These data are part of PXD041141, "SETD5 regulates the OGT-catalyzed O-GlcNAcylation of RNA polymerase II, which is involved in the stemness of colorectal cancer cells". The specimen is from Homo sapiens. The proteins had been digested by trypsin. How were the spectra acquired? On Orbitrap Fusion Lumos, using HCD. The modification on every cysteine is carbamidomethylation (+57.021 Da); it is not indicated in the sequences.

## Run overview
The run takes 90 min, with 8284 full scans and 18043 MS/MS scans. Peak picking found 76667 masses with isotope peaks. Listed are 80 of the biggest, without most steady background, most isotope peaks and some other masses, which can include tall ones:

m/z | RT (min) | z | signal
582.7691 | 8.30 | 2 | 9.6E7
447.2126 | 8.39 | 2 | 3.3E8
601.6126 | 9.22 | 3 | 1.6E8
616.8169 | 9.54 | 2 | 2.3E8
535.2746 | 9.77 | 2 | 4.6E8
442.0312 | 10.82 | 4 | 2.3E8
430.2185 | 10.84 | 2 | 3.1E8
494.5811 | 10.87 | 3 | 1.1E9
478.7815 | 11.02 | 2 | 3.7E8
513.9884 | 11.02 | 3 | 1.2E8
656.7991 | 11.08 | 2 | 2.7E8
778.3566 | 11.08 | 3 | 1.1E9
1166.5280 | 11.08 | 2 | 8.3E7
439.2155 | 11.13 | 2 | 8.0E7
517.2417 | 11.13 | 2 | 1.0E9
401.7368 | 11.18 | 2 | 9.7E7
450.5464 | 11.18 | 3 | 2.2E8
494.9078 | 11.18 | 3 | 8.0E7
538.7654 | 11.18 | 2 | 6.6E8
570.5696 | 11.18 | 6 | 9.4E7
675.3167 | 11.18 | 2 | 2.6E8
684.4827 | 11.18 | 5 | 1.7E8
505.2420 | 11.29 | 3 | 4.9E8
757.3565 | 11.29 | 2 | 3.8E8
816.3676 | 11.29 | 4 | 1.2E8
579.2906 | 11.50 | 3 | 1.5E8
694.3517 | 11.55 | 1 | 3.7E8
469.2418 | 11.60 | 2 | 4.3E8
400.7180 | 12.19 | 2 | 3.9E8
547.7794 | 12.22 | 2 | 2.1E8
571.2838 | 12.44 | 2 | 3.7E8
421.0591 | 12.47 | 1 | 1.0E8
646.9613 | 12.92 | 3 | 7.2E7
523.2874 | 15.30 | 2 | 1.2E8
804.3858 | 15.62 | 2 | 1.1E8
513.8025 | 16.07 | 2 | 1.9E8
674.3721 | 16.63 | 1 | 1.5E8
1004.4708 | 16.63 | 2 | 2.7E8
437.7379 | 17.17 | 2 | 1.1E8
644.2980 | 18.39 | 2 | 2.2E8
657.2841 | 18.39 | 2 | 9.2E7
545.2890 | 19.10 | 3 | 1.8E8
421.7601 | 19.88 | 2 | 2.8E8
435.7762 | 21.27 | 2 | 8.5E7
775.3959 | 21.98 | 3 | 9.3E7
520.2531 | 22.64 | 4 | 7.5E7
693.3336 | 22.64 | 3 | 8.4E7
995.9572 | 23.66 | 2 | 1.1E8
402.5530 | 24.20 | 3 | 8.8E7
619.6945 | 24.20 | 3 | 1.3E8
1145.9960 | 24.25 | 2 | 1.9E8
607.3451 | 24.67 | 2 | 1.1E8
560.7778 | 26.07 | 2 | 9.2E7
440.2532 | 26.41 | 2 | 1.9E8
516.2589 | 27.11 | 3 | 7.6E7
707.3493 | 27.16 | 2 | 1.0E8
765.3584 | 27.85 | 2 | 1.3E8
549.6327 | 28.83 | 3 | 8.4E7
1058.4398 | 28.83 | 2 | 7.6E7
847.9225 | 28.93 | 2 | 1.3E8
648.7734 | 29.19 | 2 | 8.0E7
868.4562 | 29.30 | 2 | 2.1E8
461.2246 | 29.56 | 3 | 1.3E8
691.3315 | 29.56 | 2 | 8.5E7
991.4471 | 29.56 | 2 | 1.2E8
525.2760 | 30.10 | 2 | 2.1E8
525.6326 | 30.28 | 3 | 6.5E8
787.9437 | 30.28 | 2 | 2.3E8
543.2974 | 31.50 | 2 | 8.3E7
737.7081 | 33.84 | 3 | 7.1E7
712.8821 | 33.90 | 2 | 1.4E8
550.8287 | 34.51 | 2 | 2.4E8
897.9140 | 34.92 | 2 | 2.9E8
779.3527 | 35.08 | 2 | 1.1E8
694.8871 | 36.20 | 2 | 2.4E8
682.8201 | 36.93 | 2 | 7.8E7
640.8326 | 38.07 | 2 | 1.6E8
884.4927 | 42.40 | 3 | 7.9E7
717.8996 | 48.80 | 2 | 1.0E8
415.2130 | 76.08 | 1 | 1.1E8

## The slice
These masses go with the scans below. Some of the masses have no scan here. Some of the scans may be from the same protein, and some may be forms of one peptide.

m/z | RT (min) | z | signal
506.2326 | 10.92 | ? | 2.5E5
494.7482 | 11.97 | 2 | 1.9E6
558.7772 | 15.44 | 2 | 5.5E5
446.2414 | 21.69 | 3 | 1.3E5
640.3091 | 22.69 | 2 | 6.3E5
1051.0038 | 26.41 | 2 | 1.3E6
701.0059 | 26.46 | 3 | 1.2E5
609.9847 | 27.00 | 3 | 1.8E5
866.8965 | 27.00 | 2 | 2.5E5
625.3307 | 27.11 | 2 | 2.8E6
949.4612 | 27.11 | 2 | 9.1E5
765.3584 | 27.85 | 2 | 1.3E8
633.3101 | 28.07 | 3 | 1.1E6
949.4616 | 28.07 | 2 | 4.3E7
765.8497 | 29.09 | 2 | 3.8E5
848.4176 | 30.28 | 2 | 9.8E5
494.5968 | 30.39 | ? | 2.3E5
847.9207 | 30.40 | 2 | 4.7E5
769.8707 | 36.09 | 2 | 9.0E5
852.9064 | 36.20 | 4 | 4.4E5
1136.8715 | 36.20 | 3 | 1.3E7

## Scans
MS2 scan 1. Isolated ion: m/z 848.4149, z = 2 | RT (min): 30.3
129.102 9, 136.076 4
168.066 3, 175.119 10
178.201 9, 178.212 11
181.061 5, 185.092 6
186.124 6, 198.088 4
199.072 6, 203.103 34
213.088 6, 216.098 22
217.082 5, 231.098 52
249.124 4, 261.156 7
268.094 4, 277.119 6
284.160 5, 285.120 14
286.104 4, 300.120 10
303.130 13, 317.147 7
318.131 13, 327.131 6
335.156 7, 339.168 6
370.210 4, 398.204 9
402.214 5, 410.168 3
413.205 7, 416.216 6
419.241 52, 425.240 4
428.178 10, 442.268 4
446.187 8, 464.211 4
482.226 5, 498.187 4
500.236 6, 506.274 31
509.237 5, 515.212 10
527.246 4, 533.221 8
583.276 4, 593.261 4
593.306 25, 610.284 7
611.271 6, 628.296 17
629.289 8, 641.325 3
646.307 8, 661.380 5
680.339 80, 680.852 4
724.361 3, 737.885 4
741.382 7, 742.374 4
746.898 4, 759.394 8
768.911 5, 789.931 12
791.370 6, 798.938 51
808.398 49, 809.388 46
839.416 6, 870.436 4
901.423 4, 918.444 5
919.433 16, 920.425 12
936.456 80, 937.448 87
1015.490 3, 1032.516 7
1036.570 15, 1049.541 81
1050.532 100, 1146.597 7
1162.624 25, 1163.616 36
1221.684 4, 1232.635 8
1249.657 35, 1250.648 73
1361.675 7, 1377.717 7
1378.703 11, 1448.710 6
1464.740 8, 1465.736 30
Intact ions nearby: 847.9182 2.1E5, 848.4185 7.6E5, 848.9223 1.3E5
Potential peptides:
  TESQSLLQ[Deamidated]QSSSPFR (tentative, 60%)
  TESQSLLQQ[Deamidated]SSSPFR (tentative, 40%)
Protein: Histone-lysine N-methyltransferase SETD5 (SETD5, Q9C0A6)
Matched peaks (first sequence): {"175.119": "y1", "419.241": "y3", "506.274": "y4", "593.306": "y5", "680.339": "y6", "808.398": "y7", "937.448": "y8", "1050.532": "y9", "1163.616": "y10", "1250.648": "y11", "1378.703": "y12", "1465.736": "y13", "231.098": "b2", "318.131": "b3", "446.187": "b4", "533.221": "b5", "646.307": "b6", "759.394": "b7", "402.214": "y3-17", "791.370": "y7-17", "919.433": "y8-18", "1032.516": "y9-18", "1232.635": "y11-18", "1361.675": "y12-17", "680.852": "y12-18(2+)", "1448.710": "y13-17", "724.361": "y13-18(2+)", "213.088": "b2-18", "300.120": "b3-18", "428.178": "b4-18", "515.212": "b5-18", "628.296": "b6-18", "741.382": "b7-18", "203.103": "a2", "839.416": "prec-18(2+)", "185.092": "int(SP)", "198.088": "int(SQ-18)", "199.072": "int(ES-18)", "216.098": "int(SQ)", "217.082": "int(ES)", "285.120": "int(SQS-18)", "303.130": "int(SQS)", "416.216": "int(SQSL)", "442.268": "int(QSLL)"}

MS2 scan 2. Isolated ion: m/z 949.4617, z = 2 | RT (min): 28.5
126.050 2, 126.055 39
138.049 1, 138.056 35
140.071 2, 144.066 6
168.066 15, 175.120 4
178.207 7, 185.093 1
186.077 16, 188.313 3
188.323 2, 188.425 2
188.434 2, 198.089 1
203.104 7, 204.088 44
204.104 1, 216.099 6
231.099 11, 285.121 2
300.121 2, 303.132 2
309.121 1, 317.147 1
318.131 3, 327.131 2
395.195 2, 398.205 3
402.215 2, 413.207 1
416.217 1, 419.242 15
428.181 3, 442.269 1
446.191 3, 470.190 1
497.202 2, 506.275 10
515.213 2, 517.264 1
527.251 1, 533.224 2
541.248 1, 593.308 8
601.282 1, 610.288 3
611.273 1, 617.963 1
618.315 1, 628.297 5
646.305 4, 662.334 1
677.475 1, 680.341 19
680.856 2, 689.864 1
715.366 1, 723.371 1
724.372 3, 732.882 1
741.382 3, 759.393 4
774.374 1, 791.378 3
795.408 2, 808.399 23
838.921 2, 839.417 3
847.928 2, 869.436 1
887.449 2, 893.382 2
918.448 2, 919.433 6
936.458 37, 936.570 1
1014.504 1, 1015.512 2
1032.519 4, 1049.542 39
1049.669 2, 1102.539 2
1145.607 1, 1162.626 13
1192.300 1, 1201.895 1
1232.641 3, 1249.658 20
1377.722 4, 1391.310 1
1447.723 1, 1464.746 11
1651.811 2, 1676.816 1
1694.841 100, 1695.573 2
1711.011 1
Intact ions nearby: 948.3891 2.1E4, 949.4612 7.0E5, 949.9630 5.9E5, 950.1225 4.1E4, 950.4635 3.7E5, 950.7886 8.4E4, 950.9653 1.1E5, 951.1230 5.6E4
Potential peptides:
  TESQSLLQQSSSPFR with O-linked sugar of composition HexNAc1 (+203.079 Da) (unlocalised) (fairly confident, 90%)
Protein: Histone-lysine N-methyltransferase SETD5 (SETD5, Q9C0A6)
Matched peaks: {"175.120": "y1", "419.242": "y3", "506.275": "y4", "593.308": "y5", "680.341": "y6", "808.399": "y7", "936.458": "y8", "1049.542": "y9", "1162.626": "y10", "1249.658": "y11", "1377.722": "y12", "1464.746": "y13", "732.882": "y13(2+)", "231.099": "b2", "318.131": "b3", "446.191": "b4", "533.224": "b5", "646.305": "b6", "759.393": "b7", "887.449": "b8", "1015.512": "b9", "1102.539": "b10", "402.215": "y3-17", "662.334": "y6-18", "791.378": "y7-17", "918.448": "y8-18", "919.433": "y8-17", "1032.519": "y9-17", "1145.607": "y10-17", "1232.641": "y11-17", "680.856": "y12-17(2+)", "1447.723": "y13-17", "724.372": "y13-17(2+)", "300.121": "b3-18", "428.181": "b4-18", "515.213": "b5-18", "628.297": "b6-18", "741.382": "b7-18", "869.436": "b8-18", "203.104": "a2", "618.315": "a6", "138.056": "ox HexNAc fragment", "144.066": "ox HexNAc fragment", "168.066": "ox HexNAc-2H2O", "186.077": "ox HexNAc-H2O", "204.088": "ox HexNAc", "847.928": "Y0(2+)", "1694.841": "Y0", "185.093": "int(SP)", "198.089": "int(SQ-18)", "216.099": "int(SQ)", "285.121": "int(SQS-18)", "303.132": "int(SQS)", "416.217": "int(SQSL)", "442.269": "int(QSLL)"}

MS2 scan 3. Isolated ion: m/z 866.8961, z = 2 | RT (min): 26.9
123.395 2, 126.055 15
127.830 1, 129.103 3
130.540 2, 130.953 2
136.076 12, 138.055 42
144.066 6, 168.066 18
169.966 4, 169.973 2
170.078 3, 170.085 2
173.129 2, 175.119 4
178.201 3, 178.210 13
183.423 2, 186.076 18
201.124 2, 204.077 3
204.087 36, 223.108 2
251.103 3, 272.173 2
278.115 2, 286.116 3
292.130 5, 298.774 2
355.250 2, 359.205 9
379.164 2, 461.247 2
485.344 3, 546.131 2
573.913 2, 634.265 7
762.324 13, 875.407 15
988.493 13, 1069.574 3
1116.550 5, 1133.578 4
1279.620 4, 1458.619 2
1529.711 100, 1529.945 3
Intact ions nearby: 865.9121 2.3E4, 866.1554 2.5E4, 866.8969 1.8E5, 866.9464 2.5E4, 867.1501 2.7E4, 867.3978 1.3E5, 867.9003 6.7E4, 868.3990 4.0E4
Potential peptides:
  YSYQLLQCDSPR + O-linked sugar of composition HexNAc1 (+203.079 Da) (site open) (fairly confident, 90%)
Protein: Histone-lysine N-methyltransferase SETD5 (SETD5, Q9C0A6)
Matched peaks: {"175.119": "y1", "272.173": "y2", "359.205": "y3", "634.265": "y5", "762.324": "y6", "875.407": "y7", "988.493": "y8", "1116.550": "y9", "1279.620": "y10", "251.103": "b2", "223.108": "a2", "138.055": "ox HexNAc fragment", "144.066": "ox HexNAc fragment", "168.066": "ox HexNAc-2H2O", "186.076": "ox HexNAc-H2O", "204.087": "ox HexNAc", "1529.711": "Y0", "292.130": "int(YQ)", "379.164": "int(SYQ)", "136.076": "imm Y"}

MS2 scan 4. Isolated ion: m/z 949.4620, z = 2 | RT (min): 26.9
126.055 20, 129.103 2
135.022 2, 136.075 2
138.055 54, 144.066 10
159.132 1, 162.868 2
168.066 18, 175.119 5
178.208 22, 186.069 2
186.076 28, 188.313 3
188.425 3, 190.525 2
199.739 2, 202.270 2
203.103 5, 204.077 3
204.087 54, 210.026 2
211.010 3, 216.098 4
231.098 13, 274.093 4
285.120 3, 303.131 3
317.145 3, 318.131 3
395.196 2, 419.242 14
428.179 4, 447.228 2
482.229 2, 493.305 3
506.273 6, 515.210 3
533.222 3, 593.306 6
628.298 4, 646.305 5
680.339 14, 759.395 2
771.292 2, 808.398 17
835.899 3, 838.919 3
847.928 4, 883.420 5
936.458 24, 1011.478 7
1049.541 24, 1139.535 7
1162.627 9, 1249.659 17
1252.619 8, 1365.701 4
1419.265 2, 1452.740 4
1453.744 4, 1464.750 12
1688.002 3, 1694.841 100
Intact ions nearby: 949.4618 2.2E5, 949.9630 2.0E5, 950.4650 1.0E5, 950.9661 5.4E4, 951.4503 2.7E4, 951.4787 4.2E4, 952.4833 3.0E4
Potential peptides:
  TESQSLLQQSSSPFR plus O-linked sugar of composition HexNAc1 (+203.079 Da), site not determined (fairly confident, 90%)
Protein: Histone-lysine N-methyltransferase SETD5 (SETD5, Q9C0A6)
Matched peaks: {"175.119": "y1", "419.242": "y3", "506.273": "y4", "593.306": "y5", "680.339": "y6", "808.398": "y7", "936.458": "y8", "1049.541": "y9", "1162.627": "y10", "1249.659": "y11", "1464.750": "y13", "231.098": "b2", "318.131": "b3", "533.222": "b5", "646.305": "b6", "759.395": "b7", "428.179": "b4-18", "515.210": "b5-18", "628.298": "b6-18", "203.103": "a2", "138.055": "ox HexNAc fragment", "144.066": "ox HexNAc fragment", "168.066": "ox HexNAc-2H2O", "186.076": "ox HexNAc-H2O", "204.087": "ox HexNAc", "847.928": "Y0(2+)", "1694.841": "Y0", "216.098": "int(SQ)", "285.120": "int(SQS-18)", "303.131": "int(SQS)"}

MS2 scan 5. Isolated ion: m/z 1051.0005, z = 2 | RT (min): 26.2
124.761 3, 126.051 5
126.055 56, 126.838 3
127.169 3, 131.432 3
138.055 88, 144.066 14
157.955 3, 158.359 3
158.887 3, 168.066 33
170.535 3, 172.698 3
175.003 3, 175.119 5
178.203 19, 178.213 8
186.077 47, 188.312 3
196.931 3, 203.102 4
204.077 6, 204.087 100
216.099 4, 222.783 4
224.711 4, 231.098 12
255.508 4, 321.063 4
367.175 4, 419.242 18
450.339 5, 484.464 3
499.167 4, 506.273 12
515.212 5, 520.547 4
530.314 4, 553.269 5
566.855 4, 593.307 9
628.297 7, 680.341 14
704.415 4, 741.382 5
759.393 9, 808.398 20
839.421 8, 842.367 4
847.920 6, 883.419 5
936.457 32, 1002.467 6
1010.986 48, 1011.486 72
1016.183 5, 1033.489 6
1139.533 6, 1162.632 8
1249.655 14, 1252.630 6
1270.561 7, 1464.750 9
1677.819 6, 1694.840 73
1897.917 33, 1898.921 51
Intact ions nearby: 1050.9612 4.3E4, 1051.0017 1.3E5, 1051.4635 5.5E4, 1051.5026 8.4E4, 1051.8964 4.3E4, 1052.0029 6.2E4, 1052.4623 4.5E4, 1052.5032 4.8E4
Potential peptides:
  TESQSLLQQSSSPFR + O-linked sugar of composition HexNAc2 (+406.159 Da) (site open) (fairly confident, 90%)
Protein: Histone-lysine N-methyltransferase SETD5 (SETD5, Q9C0A6)
Matched peaks: {"175.119": "y1", "419.242": "y3", "506.273": "y4", "593.307": "y5", "680.341": "y6", "808.398": "y7", "936.457": "y8", "1162.632": "y10", "1249.655": "y11", "1464.750": "y13", "231.098": "b2", "759.393": "b7", "515.212": "b5-18", "628.297": "b6-18", "741.382": "b7-18", "203.102": "a2", "138.055": "ox HexNAc fragment", "144.066": "ox HexNAc fragment", "168.066": "ox HexNAc-2H2O", "186.077": "ox HexNAc-H2O", "204.087": "ox HexNAc", "847.920": "Y0(2+)", "1694.840": "Y0", "1897.917": "Y1", "216.099": "int(SQ)", "1898.921": "Y1 M+1"}

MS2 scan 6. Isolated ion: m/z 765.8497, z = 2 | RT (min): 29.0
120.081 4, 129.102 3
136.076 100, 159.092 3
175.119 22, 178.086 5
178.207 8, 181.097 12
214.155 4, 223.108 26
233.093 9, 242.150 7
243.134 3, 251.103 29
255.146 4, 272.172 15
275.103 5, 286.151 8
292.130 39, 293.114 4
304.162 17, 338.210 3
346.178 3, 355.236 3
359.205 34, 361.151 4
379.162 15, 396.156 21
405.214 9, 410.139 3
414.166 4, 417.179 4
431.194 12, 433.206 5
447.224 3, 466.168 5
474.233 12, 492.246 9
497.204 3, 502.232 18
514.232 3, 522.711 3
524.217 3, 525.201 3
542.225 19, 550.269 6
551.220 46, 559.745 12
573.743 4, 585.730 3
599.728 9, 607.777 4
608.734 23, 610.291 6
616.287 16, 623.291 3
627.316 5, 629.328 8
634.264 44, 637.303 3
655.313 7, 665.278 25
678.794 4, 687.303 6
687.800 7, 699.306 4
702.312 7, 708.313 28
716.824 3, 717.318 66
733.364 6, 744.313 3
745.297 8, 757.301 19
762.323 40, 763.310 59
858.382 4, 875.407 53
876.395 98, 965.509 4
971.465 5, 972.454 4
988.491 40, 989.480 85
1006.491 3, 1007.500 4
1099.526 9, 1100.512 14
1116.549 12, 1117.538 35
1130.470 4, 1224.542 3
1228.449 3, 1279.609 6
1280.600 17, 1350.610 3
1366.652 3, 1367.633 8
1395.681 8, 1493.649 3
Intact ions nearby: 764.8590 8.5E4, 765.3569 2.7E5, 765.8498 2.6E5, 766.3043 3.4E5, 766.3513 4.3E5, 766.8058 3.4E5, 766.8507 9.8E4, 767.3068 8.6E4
Potential peptides:
  YSYQLLQ[Deamidated]CDSPR (leaning, 80%)
Protein: Histone-lysine N-methyltransferase SETD5 (SETD5, Q9C0A6), if the peptide is right
Matched peaks: {"175.119": "y1", "272.172": "y2", "359.205": "y3", "474.233": "y4", "634.264": "y5", "763.310": "y6", "876.395": "y7", "989.480": "y8", "1117.538": "y9", "1280.600": "y10", "1367.633": "y11", "251.103": "b2", "414.166": "b3", "542.225": "b4", "655.313": "b5", "255.146": "y2-17", "745.297": "y6-18", "858.382": "y7-18", "971.465": "y8-18", "972.454": "y8-17", "1099.526": "y9-18", "1100.512": "y9-17", "550.269": "y9-18(2+)", "1350.610": "y11-17", "233.093": "b2-18", "396.156": "b3-18", "524.217": "b4-18", "525.201": "b4-17", "637.303": "b5-18", "223.108": "a2", "514.232": "a4", "627.316": "a5", "214.155": "int(QL-28)", "242.150": "int(QL)", "243.134": "int(LQ[Deamidated])", "292.130": "int(YQ)", "355.236": "int(QLL)", "361.151": "int(SYQ-18)", "379.162": "int(SYQ)", "405.214": "int(YQL)", "492.246": "int(SYQL)", "136.076": "imm Y"}

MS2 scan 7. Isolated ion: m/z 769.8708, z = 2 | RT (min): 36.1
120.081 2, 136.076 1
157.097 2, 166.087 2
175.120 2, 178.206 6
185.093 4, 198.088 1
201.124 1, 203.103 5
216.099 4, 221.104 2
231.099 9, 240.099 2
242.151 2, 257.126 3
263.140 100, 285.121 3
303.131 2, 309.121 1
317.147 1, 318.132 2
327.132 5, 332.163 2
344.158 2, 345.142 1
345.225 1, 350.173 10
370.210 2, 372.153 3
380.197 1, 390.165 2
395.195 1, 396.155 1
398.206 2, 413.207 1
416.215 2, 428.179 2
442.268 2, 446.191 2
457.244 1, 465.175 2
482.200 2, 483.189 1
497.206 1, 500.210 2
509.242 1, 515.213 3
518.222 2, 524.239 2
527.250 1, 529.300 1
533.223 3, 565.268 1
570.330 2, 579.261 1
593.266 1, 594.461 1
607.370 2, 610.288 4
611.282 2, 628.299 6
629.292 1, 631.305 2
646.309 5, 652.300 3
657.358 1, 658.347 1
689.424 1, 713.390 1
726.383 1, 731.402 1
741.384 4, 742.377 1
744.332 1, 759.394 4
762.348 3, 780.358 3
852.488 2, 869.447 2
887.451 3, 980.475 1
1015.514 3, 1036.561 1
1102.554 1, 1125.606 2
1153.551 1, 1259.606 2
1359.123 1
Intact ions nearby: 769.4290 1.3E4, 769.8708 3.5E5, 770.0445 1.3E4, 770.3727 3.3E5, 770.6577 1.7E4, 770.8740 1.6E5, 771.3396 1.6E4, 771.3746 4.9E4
Potential peptides:
  TESQSLLQQSSSPF (confident, 99%)
Protein: Histone-lysine N-methyltransferase SETD5 (SETD5, Q9C0A6)
Matched peaks: {"166.087": "y1", "263.140": "y2", "350.173": "y3", "524.239": "y5", "652.300": "y6", "780.358": "y7", "231.099": "b2", "318.132": "b3", "446.191": "b4", "533.223": "b5", "646.309": "b6", "759.394": "b7", "887.451": "b8", "1015.514": "b9", "1102.554": "b10", "332.163": "y3-18", "762.348": "y7-18", "428.179": "b4-18", "515.213": "b5-18", "628.299": "b6-18", "741.384": "b7-18", "869.447": "b8-18", "203.103": "a2", "731.402": "a7", "157.097": "int(SP-28)", "185.093": "int(SP)", "198.088": "int(SQ-18)", "201.124": "int(SL)", "216.099": "int(SQ)", "242.151": "int(LQ)", "257.126": "int(QQ)", "285.121": "int(SQS-18)", "303.131": "int(SQS)", "327.132": "int(ESQ-18)", "344.158": "int(QQS)", "345.142": "int(ESQ)", "370.210": "int(LQQ)", "390.165": "int(QSSS)", "416.215": "int(SQSL)", "442.268": "int(QSLL)", "457.244": "int(LQQS)", "120.081": "imm F"}

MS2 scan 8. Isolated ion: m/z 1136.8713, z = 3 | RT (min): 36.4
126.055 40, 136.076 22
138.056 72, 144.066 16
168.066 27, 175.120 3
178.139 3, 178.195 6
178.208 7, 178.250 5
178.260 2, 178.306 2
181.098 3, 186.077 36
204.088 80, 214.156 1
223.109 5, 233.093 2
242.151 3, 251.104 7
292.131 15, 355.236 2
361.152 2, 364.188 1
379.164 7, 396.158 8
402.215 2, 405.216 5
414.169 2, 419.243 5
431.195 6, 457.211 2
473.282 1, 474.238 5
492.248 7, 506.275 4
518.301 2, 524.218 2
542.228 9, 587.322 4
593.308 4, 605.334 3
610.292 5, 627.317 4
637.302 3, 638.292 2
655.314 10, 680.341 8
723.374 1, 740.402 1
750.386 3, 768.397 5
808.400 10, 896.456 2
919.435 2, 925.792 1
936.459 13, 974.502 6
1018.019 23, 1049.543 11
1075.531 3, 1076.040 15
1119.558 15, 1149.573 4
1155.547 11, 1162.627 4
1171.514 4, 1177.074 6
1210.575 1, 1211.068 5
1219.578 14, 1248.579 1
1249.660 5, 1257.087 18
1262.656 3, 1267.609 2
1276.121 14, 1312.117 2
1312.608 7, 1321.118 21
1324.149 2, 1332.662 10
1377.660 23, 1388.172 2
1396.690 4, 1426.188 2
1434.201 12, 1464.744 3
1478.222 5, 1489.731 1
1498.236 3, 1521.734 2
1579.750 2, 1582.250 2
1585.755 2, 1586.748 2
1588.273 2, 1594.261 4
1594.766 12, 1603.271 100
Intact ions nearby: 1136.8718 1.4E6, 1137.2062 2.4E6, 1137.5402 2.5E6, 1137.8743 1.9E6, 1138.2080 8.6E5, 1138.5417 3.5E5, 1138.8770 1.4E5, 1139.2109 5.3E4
Potential peptides:
  YSYQLLQCDSPRTESQSLLQQSSSPFR, carrying O-linked sugar of composition HexNAc1 (+203.079 Da) at an undetermined site (fairly confident, 90%)
Protein: Histone-lysine N-methyltransferase SETD5 (SETD5, Q9C0A6)
Matched peaks: {"175.120": "y1", "419.243": "y3", "506.275": "y4", "593.308": "y5", "680.341": "y6", "808.400": "y7", "936.459": "y8", "1049.543": "y9", "1162.627": "y10", "1249.660": "y11", "1464.744": "y13", "974.502": "y17(2+)", "1018.019": "y18(2+)", "1075.531": "y19(2+)", "1155.547": "y20(2+)", "1219.578": "y21(2+)", "1276.121": "y22(2+)", "1332.662": "y23(2+)", "1396.690": "y24(2+)", "1478.222": "y25(2+)", "1521.734": "y26(2+)", "251.104": "b2", "414.169": "b3", "542.228": "b4", "655.314": "b5", "768.397": "b6", "896.456": "b7", "1171.514": "b9", "402.215": "y3-17", "919.435": "y8-17", "1210.575": "y21-18(2+)", "1211.068": "y21-17(2+)", "1267.609": "y22-17(2+)", "1324.149": "y23-17(2+)", "1388.172": "y24-17(2+)", "233.093": "b2-18", "396.158": "b3-18", "524.218": "b4-18", "637.302": "b5-18", "638.292": "b5-17", "750.386": "b6-18", "223.109": "a2", "627.317": "a5", "740.402": "a6", "138.056": "ox HexNAc fragment", "144.066": "ox HexNAc fragment", "168.066": "ox HexNAc-2H2O", "186.077": "ox HexNAc-H2O", "204.088": "ox HexNAc", "1603.271": "Y0(2+)", "214.156": "int(QL-28)", "242.151": "int(QL)", "292.131": "int(YQ)", "355.236": "int(QLL)", "361.152": "int(SYQ-18)", "379.164": "int(SYQ)", "405.216": "int(YQL)", "492.248": "int(SYQL)", "518.301": "int(YQLL)", "136.076": "imm Y"}

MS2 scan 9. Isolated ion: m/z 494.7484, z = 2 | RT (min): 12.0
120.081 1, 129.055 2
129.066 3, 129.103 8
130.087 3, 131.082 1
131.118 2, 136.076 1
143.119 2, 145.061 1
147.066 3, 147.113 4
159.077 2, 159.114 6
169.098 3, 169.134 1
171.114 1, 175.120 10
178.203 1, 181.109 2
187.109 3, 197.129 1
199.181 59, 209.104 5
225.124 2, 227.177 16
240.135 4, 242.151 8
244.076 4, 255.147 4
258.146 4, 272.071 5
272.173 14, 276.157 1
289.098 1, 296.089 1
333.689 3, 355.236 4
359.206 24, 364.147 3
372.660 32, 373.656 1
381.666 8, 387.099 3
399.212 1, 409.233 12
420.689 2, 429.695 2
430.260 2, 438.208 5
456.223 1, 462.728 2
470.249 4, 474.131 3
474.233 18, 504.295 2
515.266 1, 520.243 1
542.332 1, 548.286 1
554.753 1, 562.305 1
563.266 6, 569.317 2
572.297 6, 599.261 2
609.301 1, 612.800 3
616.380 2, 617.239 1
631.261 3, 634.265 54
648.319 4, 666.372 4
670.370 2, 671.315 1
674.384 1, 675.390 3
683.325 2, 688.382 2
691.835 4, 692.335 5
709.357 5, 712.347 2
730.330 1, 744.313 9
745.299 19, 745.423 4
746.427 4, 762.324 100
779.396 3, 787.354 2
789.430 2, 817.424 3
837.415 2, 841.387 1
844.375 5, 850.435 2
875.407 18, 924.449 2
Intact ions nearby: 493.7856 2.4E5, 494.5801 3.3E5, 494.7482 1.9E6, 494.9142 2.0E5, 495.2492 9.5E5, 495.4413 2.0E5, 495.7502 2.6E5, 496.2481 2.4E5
Potential peptides:
  LLQCDSPR (confident, 99%)
Protein: Histone-lysine N-methyltransferase SETD5 (SETD5, Q9C0A6)
Matched peaks: {"175.120": "y1", "272.173": "y2", "359.206": "y3", "474.233": "y4", "634.265": "y5", "762.324": "y6", "381.666": "y6(2+)", "875.407": "y7", "438.208": "y7(2+)", "227.177": "b2", "355.236": "b3", "515.266": "b4", "255.147": "y2-17", "456.223": "y4-18", "617.239": "y5-17", "744.313": "y6-18", "745.299": "y6-17", "372.660": "y6-18(2+)", "429.695": "y7-17(2+)", "199.181": "a2", "242.151": "int(LQ)", "289.098": "int(QC)"}

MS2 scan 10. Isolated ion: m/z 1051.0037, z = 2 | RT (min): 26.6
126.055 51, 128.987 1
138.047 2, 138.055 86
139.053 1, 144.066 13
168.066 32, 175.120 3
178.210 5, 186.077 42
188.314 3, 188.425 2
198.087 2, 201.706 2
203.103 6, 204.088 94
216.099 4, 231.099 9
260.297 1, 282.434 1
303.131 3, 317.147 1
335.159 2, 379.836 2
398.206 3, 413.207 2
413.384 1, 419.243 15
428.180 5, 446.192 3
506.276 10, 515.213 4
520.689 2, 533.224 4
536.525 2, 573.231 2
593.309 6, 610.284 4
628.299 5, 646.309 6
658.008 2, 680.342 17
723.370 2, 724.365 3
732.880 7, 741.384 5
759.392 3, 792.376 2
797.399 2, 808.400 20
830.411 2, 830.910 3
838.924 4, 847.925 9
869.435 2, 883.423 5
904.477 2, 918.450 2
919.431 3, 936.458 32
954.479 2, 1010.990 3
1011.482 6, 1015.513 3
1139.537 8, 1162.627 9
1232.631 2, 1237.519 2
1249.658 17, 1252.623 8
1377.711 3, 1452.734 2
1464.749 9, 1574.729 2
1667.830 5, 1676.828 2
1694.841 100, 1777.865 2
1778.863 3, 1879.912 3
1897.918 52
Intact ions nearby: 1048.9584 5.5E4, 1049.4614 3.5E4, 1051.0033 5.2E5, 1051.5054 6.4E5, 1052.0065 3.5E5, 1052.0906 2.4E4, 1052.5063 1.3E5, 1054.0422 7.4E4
Potential peptides:
  TESQSLLQQSSSPFR with O-linked sugar of composition HexNAc2 (+406.159 Da); the site is not settled (fairly confident, 90%)
Protein: Histone-lysine N-methyltransferase SETD5 (SETD5, Q9C0A6)
Matched peaks: {"175.120": "y1", "419.243": "y3", "506.276": "y4", "593.309": "y5", "680.342": "y6", "808.400": "y7", "936.458": "y8", "1162.627": "y10", "1249.658": "y11", "1377.711": "y12", "1464.749": "y13", "732.880": "y13(2+)", "797.399": "y14(2+)", "231.099": "b2", "446.192": "b4", "533.224": "b5", "646.309": "b6", "759.392": "b7", "1015.513": "b9", "918.450": "y8-18", "919.431": "y8-17", "1232.631": "y11-17", "724.365": "y13-17(2+)", "428.180": "b4-18", "515.213": "b5-18", "628.299": "b6-18", "741.384": "b7-18", "869.435": "b8-18", "203.103": "a2", "138.055": "ox HexNAc fragment", "144.066": "ox HexNAc fragment", "168.066": "ox HexNAc-2H2O", "186.077": "ox HexNAc-H2O", "204.088": "ox HexNAc", "847.925": "Y0(2+)", "1694.841": "Y0", "1897.918": "Y1", "198.087": "int(SQ-18)", "216.099": "int(SQ)", "303.131": "int(SQS)"}

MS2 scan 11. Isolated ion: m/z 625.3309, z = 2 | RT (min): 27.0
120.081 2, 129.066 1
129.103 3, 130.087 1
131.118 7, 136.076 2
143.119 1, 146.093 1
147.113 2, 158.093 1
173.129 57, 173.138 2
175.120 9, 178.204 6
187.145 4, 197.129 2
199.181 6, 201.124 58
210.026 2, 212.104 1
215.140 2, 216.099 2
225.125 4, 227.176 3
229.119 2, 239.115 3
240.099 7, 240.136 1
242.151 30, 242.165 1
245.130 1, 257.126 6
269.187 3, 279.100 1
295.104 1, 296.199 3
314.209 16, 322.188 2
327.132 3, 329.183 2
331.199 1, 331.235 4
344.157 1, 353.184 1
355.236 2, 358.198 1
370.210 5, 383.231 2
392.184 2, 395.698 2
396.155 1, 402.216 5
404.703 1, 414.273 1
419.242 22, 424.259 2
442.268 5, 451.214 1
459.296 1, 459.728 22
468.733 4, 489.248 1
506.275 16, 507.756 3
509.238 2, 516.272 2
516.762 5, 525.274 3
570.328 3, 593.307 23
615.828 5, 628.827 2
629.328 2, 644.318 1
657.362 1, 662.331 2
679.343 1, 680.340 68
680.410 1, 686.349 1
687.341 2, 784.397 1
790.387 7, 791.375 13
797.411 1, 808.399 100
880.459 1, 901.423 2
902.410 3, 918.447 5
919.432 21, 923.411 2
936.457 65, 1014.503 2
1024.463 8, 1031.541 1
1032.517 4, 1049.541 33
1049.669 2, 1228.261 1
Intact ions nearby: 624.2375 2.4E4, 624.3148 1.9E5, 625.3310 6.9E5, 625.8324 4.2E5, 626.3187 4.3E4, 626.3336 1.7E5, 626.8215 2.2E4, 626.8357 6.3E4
Potential peptides:
  SLLQQSSSPFR (confident, 99%)
Protein: Histone-lysine N-methyltransferase SETD5 (SETD5, Q9C0A6)
Matched peaks: {"175.120": "y1", "322.188": "y2", "419.242": "y3", "506.275": "y4", "593.307": "y5", "680.340": "y6", "808.399": "y7", "404.703": "y7(2+)", "936.457": "y8", "468.733": "y8(2+)", "1049.541": "y9", "525.274": "y9(2+)", "201.124": "b2", "314.209": "b3", "442.268": "b4", "570.328": "b5", "657.362": "b6", "158.093": "y1-17", "402.216": "y3-17", "489.248": "y4-17", "662.331": "y6-18", "790.387": "y7-18", "791.375": "y7-17", "395.698": "y7-18(2+)", "918.447": "y8-18", "919.432": "y8-17", "459.728": "y8-18(2+)", "1031.541": "y9-18", "1032.517": "y9-17", "516.272": "y9-18(2+)", "516.762": "y9-17(2+)", "296.199": "b3-18", "424.259": "b4-18", "173.129": "a2", "414.273": "a4", "199.181": "int(LL-28)", "216.099": "int(QS)", "227.176": "int(LL)", "242.151": "int(LQ)", "245.130": "int(PF)", "257.126": "int(QQ)", "344.157": "int(QQS)", "355.236": "int(LLQ)", "370.210": "int(LQQ)", "120.081": "imm F"}

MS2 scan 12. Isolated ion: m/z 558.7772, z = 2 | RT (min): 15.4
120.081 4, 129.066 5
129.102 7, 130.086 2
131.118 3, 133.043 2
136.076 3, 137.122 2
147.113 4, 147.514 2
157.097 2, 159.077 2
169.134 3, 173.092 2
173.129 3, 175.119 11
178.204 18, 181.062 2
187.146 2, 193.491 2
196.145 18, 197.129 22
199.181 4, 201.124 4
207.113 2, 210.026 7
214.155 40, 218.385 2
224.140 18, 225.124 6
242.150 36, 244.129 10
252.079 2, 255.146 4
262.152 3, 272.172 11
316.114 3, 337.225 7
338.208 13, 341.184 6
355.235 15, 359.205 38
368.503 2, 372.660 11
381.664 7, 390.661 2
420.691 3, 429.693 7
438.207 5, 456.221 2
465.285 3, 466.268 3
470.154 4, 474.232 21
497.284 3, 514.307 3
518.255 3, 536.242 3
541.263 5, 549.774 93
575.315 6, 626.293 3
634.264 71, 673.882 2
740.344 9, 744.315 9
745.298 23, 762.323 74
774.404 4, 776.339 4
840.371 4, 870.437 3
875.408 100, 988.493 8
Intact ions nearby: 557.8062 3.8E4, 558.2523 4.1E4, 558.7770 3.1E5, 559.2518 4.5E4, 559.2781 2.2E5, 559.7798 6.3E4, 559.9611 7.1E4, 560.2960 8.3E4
Relative to scan 9, the neutral mass is about 128.06 Da heavier. Shared peaks include scan 9's y2, y3, y4, y5, y6, y6(2+), y7 and y7(2+). Shifted by that mass: that scan's b2 to 355.235 (b3 here).
Potential peptides:
  QLLQCDSPR (confident, 99%)
Protein: Histone-lysine N-methyltransferase SETD5 (SETD5, Q9C0A6)
Matched peaks: {"175.119": "y1", "272.172": "y2", "359.205": "y3", "474.232": "y4", "634.264": "y5", "762.323": "y6", "381.664": "y6(2+)", "875.408": "y7", "438.207": "y7(2+)", "988.493": "y8", "242.150": "b2", "355.235": "b3", "255.146": "y2-17", "456.221": "y4-18", "744.315": "y6-18", "745.298": "y6-17", "372.660": "y6-18(2+)", "429.693": "y7-17(2+)", "224.140": "b2-18", "225.124": "b2-17", "337.225": "b3-18", "338.208": "b3-17", "465.285": "b4-18", "466.268": "b4-17", "626.293": "b5-17", "740.344": "b6-18", "214.155": "a2", "549.774": "prec-18(2+)", "133.043": "imm C(cam)"}

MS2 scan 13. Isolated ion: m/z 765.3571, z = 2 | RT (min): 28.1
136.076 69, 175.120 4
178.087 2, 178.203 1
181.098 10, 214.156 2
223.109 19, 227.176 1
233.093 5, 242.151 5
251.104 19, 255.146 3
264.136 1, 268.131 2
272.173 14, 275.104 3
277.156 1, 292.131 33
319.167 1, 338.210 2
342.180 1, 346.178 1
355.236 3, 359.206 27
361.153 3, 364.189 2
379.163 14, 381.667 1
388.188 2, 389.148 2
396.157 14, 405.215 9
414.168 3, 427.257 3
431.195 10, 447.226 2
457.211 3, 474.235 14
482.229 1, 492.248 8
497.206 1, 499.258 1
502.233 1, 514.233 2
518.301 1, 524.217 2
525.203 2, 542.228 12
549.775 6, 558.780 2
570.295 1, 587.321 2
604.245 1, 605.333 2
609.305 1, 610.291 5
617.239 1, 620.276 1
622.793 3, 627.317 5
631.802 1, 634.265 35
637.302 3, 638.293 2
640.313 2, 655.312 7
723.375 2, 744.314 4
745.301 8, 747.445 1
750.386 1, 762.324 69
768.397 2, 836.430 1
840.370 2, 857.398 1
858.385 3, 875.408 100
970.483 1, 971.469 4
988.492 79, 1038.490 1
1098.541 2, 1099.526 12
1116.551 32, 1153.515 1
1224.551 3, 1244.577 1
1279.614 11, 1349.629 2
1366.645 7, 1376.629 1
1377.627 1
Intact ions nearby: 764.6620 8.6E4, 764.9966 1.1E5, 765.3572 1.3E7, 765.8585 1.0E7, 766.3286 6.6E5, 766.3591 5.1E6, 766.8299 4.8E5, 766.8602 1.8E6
Against scan 12, the neutral mass is about 413.16 Da heavier. Shared peaks include that scan's y2, y3, y4, y5, y6, y6(2+), y7 and y8. Shifted by that mass: that scan's b2 to 655.312 (b5 here), b3 to 768.397 (b6 here).
Potential peptides:
  YSYQLLQCDSPR (confident, 99%)
Protein: Histone-lysine N-methyltransferase SETD5 (SETD5, Q9C0A6)
Matched peaks: {"175.120": "y1", "272.173": "y2", "359.206": "y3", "474.235": "y4", "634.265": "y5", "762.324": "y6", "381.667": "y6(2+)", "875.408": "y7", "988.492": "y8", "1116.551": "y9", "558.780": "y9(2+)", "1279.614": "y10", "640.313": "y10(2+)", "1366.645": "y11", "251.104": "b2", "414.168": "b3", "542.228": "b4", "655.312": "b5", "768.397": "b6", "255.146": "y2-17", "342.180": "y3-17", "457.211": "y4-17", "617.239": "y5-17", "744.314": "y6-18", "745.301": "y6-17", "857.398": "y7-18", "858.385": "y7-17", "970.483": "y8-18", "971.469": "y8-17", "1098.541": "y9-18", "1099.526": "y9-17", "549.775": "y9-18(2+)", "631.802": "y10-17(2+)", "1349.629": "y11-17", "233.093": "b2-18", "396.157": "b3-18", "524.217": "b4-18", "525.203": "b4-17", "637.302": "b5-18", "750.386": "b6-18", "1153.515": "b9-18", "223.109": "a2", "514.233": "a4", "627.317": "a5", "214.156": "int(QL-28)", "227.176": "int(LL)", "242.151": "int(QL)", "264.136": "int(YQ-28)", "292.131": "int(YQ)", "355.236": "int(QLL)", "361.153": "int(SYQ-18)", "379.163": "int(SYQ)", "405.215": "int(YQL)", "492.248": "int(SYQL)", "518.301": "int(YQLL)", "136.076": "imm Y"}

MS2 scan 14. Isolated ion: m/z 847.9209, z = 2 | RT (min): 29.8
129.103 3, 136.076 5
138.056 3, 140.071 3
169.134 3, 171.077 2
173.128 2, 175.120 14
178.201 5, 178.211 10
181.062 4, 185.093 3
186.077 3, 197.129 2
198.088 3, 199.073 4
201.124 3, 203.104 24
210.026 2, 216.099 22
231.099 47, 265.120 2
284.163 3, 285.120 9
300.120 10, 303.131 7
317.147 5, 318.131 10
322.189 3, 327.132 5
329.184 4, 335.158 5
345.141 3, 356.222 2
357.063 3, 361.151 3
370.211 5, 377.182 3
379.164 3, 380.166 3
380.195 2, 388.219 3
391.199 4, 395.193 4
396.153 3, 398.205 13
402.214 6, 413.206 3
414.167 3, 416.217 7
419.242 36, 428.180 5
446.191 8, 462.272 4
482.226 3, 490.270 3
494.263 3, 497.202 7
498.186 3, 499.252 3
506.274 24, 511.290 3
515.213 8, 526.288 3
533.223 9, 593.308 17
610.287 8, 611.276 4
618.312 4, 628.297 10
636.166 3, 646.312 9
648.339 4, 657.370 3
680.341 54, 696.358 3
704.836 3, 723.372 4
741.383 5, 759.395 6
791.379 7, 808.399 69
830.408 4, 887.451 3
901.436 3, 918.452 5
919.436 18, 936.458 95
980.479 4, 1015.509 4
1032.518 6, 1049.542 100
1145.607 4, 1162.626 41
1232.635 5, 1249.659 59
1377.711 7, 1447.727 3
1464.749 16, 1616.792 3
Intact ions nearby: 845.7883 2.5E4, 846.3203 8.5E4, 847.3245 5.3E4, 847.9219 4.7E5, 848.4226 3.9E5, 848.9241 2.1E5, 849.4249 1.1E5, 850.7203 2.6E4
Relative to scan 7, this peptide measures about 156.10 Da heavier. Recurring here: scan 7's b2, b3, b4, b5, b6, b7, b8 and b9. Moved by the same mass: that scan's y1 to 322.189 (y2 here), y2 to 419.242 (y3 here), y3 to 506.274 (y4 here), y5 to 680.341 (y6 here), y6 to 808.399 (y7 here).
Potential peptides:
  TESQSLLQQSSSPFR (confident, 99%)
Protein: Histone-lysine N-methyltransferase SETD5 (SETD5, Q9C0A6)
Matched peaks: {"175.120": "y1", "322.189": "y2", "419.242": "y3", "506.274": "y4", "593.308": "y5", "680.341": "y6", "808.399": "y7", "936.458": "y8", "1049.542": "y9", "1162.626": "y10", "1249.659": "y11", "1377.711": "y12", "1464.749": "y13", "231.099": "b2", "318.131": "b3", "446.191": "b4", "533.223": "b5", "646.312": "b6", "759.395": "b7", "887.451": "b8", "1015.509": "b9", "402.214": "y3-17", "791.379": "y7-17", "918.452": "y8-18", "919.436": "y8-17", "1032.518": "y9-17", "1145.607": "y10-17", "1232.635": "y11-17", "1447.727": "y13-17", "300.120": "b3-18", "428.180": "b4-18", "515.213": "b5-18", "628.297": "b6-18", "741.383": "b7-18", "203.104": "a2", "618.312": "a6", "173.128": "int(SL-28)", "185.093": "int(SP)", "198.088": "int(SQ-18)", "201.124": "int(SL)", "216.099": "int(SQ)", "285.120": "int(SQS-18)", "303.131": "int(SQS)", "327.132": "int(ESQ-18)", "329.184": "int(QSL)", "345.141": "int(ESQ)", "370.211": "int(LQQ)", "416.217": "int(SQSL)"}

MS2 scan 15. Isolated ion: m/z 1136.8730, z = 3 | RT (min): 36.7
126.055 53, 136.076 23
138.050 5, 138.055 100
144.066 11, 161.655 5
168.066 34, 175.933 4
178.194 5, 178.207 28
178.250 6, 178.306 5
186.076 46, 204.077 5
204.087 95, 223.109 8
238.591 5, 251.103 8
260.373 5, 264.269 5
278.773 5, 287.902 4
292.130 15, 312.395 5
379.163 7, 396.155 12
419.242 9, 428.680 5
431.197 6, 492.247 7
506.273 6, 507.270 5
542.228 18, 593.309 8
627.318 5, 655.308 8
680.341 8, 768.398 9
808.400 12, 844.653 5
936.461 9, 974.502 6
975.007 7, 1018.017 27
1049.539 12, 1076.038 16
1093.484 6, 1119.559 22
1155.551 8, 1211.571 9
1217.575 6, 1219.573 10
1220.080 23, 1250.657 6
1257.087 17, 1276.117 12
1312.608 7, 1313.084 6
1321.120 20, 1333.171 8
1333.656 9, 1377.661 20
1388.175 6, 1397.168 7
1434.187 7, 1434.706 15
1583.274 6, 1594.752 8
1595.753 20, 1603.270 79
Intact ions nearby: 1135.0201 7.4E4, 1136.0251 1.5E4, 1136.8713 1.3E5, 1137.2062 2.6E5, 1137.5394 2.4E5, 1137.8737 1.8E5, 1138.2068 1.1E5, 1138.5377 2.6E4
Potential peptides:
  YSYQLLQCDSPRTESQSLLQQSSSPFR with O-linked sugar of composition HexNAc1 (+203.079 Da); the site is not settled (fairly confident, 90%)
Protein: Histone-lysine N-methyltransferase SETD5 (SETD5, Q9C0A6)
Matched peaks: {"419.242": "y3", "506.273": "y4", "593.309": "y5", "680.341": "y6", "808.400": "y7", "936.461": "y8", "1049.539": "y9", "974.502": "y17(2+)", "1018.017": "y18(2+)", "1155.551": "y20(2+)", "1219.573": "y21(2+)", "1276.117": "y22(2+)", "251.103": "b2", "542.228": "b4", "655.308": "b5", "768.398": "b6", "1388.175": "y24-17(2+)", "396.155": "b3-18", "1594.752": "b13-18", "1434.187": "b25-17(2+)", "223.109": "a2", "627.318": "a5", "138.055": "ox HexNAc fragment", "144.066": "ox HexNAc fragment", "168.066": "ox HexNAc-2H2O", "186.076": "ox HexNAc-H2O", "204.087": "ox HexNAc", "1603.270": "Y0(2+)", "292.130": "int(YQ)", "379.163": "int(SYQ)", "492.247": "int(SYQL)", "136.076": "imm Y", "975.007": "y17(2+) M+1", "1220.080": "y21(2+) M+1"}

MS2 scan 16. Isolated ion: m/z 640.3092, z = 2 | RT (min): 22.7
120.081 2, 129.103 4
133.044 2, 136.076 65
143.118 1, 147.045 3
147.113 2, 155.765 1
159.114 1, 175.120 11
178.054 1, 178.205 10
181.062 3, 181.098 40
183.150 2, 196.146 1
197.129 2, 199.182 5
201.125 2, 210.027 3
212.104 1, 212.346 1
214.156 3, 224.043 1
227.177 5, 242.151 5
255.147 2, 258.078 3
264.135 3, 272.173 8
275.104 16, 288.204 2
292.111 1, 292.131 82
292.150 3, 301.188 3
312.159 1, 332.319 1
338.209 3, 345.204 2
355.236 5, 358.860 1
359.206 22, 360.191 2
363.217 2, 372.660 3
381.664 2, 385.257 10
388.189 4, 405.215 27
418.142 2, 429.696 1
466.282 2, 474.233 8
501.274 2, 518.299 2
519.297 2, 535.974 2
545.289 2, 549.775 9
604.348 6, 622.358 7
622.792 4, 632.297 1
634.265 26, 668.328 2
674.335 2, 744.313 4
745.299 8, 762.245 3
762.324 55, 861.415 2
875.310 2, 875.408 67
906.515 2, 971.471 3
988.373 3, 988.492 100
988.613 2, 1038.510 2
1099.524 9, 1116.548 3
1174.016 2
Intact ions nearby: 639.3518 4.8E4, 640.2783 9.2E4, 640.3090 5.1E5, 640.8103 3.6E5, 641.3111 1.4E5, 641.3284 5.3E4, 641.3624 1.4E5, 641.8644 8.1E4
Against scan 12, the neutral mass is about 163.06 Da heavier. Shared peaks include that scan's y2, y3, y4, y5, y6, y6(2+), y7 and y8. Shifted by that mass: that scan's b2 to 405.215 (b3 here), b3 to 518.299 (b4 here).
Potential peptides:
  YQLLQCDSPR (confident, 99%)
Protein: Histone-lysine N-methyltransferase SETD5 (SETD5, Q9C0A6)
Matched peaks: {"175.120": "y1", "272.173": "y2", "359.206": "y3", "474.233": "y4", "634.265": "y5", "762.324": "y6", "381.664": "y6(2+)", "875.408": "y7", "988.492": "y8", "1116.548": "y9", "292.131": "b2", "405.215": "b3", "518.299": "b4", "255.147": "y2-17", "744.313": "y6-18", "745.299": "y6-17", "372.660": "y6-18(2+)", "429.696": "y7-17(2+)", "971.471": "y8-17", "1099.524": "y9-17", "549.775": "y9-18(2+)", "275.104": "b2-17", "388.189": "b3-17", "501.274": "b4-17", "264.135": "a2", "199.182": "int(LL-28)", "214.156": "int(QL-28)", "227.177": "int(LL)", "242.151": "int(QL)", "355.236": "int(QLL)", "133.044": "imm C(cam)", "136.076": "imm Y"}

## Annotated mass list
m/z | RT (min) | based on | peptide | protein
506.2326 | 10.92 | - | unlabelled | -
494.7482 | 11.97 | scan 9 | LLQCDSPR | SETD5
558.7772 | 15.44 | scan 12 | QLLQCDSPR | SETD5
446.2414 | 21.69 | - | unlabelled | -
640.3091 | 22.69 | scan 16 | YQLLQCDSPR | SETD5
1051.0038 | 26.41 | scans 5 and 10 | TESQSLLQQSSSPFR plus O-linked sugar of composition HexNAc2 (+406.159 Da), site not determined | SETD5
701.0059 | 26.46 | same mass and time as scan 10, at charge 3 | TESQSLLQQSSSPFR, carrying O-linked sugar of composition HexNAc2 (+406.159 Da) at an undetermined site | SETD5
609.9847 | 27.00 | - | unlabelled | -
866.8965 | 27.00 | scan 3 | YSYQLLQCDSPR plus O-linked sugar of composition HexNAc1 (+203.079 Da), site not determined | SETD5
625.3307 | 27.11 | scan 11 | SLLQQSSSPFR | SETD5
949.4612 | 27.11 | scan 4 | TESQSLLQQSSSPFR with O-linked sugar of composition HexNAc1 (+203.079 Da); the site is not settled | SETD5
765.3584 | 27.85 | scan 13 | YSYQLLQCDSPR | SETD5
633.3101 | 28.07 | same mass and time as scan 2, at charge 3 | TESQSLLQQSSSPFR with O-linked sugar of composition HexNAc1 (+203.079 Da); the site is not settled | SETD5
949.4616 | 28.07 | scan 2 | TESQSLLQQSSSPFR, carrying O-linked sugar of composition HexNAc1 (+203.079 Da) at an undetermined site | SETD5
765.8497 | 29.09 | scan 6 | YSYQLLQ[Deamidated]CDSPR (uncertain) | SETD5, if the peptide is right
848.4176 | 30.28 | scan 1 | TESQSLLQ[Deamidated]QSSSPFR (site uncertain) | SETD5
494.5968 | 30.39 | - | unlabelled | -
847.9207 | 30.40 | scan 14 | TESQSLLQQSSSPFR | SETD5
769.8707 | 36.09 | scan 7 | TESQSLLQQSSSPF | SETD5
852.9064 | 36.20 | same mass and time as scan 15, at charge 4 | YSYQLLQCDSPRTESQSLLQQSSSPFR and O-linked sugar of composition HexNAc1 (+203.079 Da), position not fixed by the fragments | SETD5
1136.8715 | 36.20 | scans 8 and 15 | YSYQLLQCDSPRTESQSLLQQSSSPFR with O-linked sugar of composition HexNAc1 (+203.079 Da) (unlocalised) | SETD5

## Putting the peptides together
- Scans 1, 2, 3, 4, 5, 7, 8, 9, 10, 11, 12, 13, 14, 15 and 16: 8 peptides of Histone-lysine N-methyltransferase SETD5 (SETD5, Q9C0A6). These scans cover residues 1237-1263 of its 1442 residues. Scan 6 may belong here too.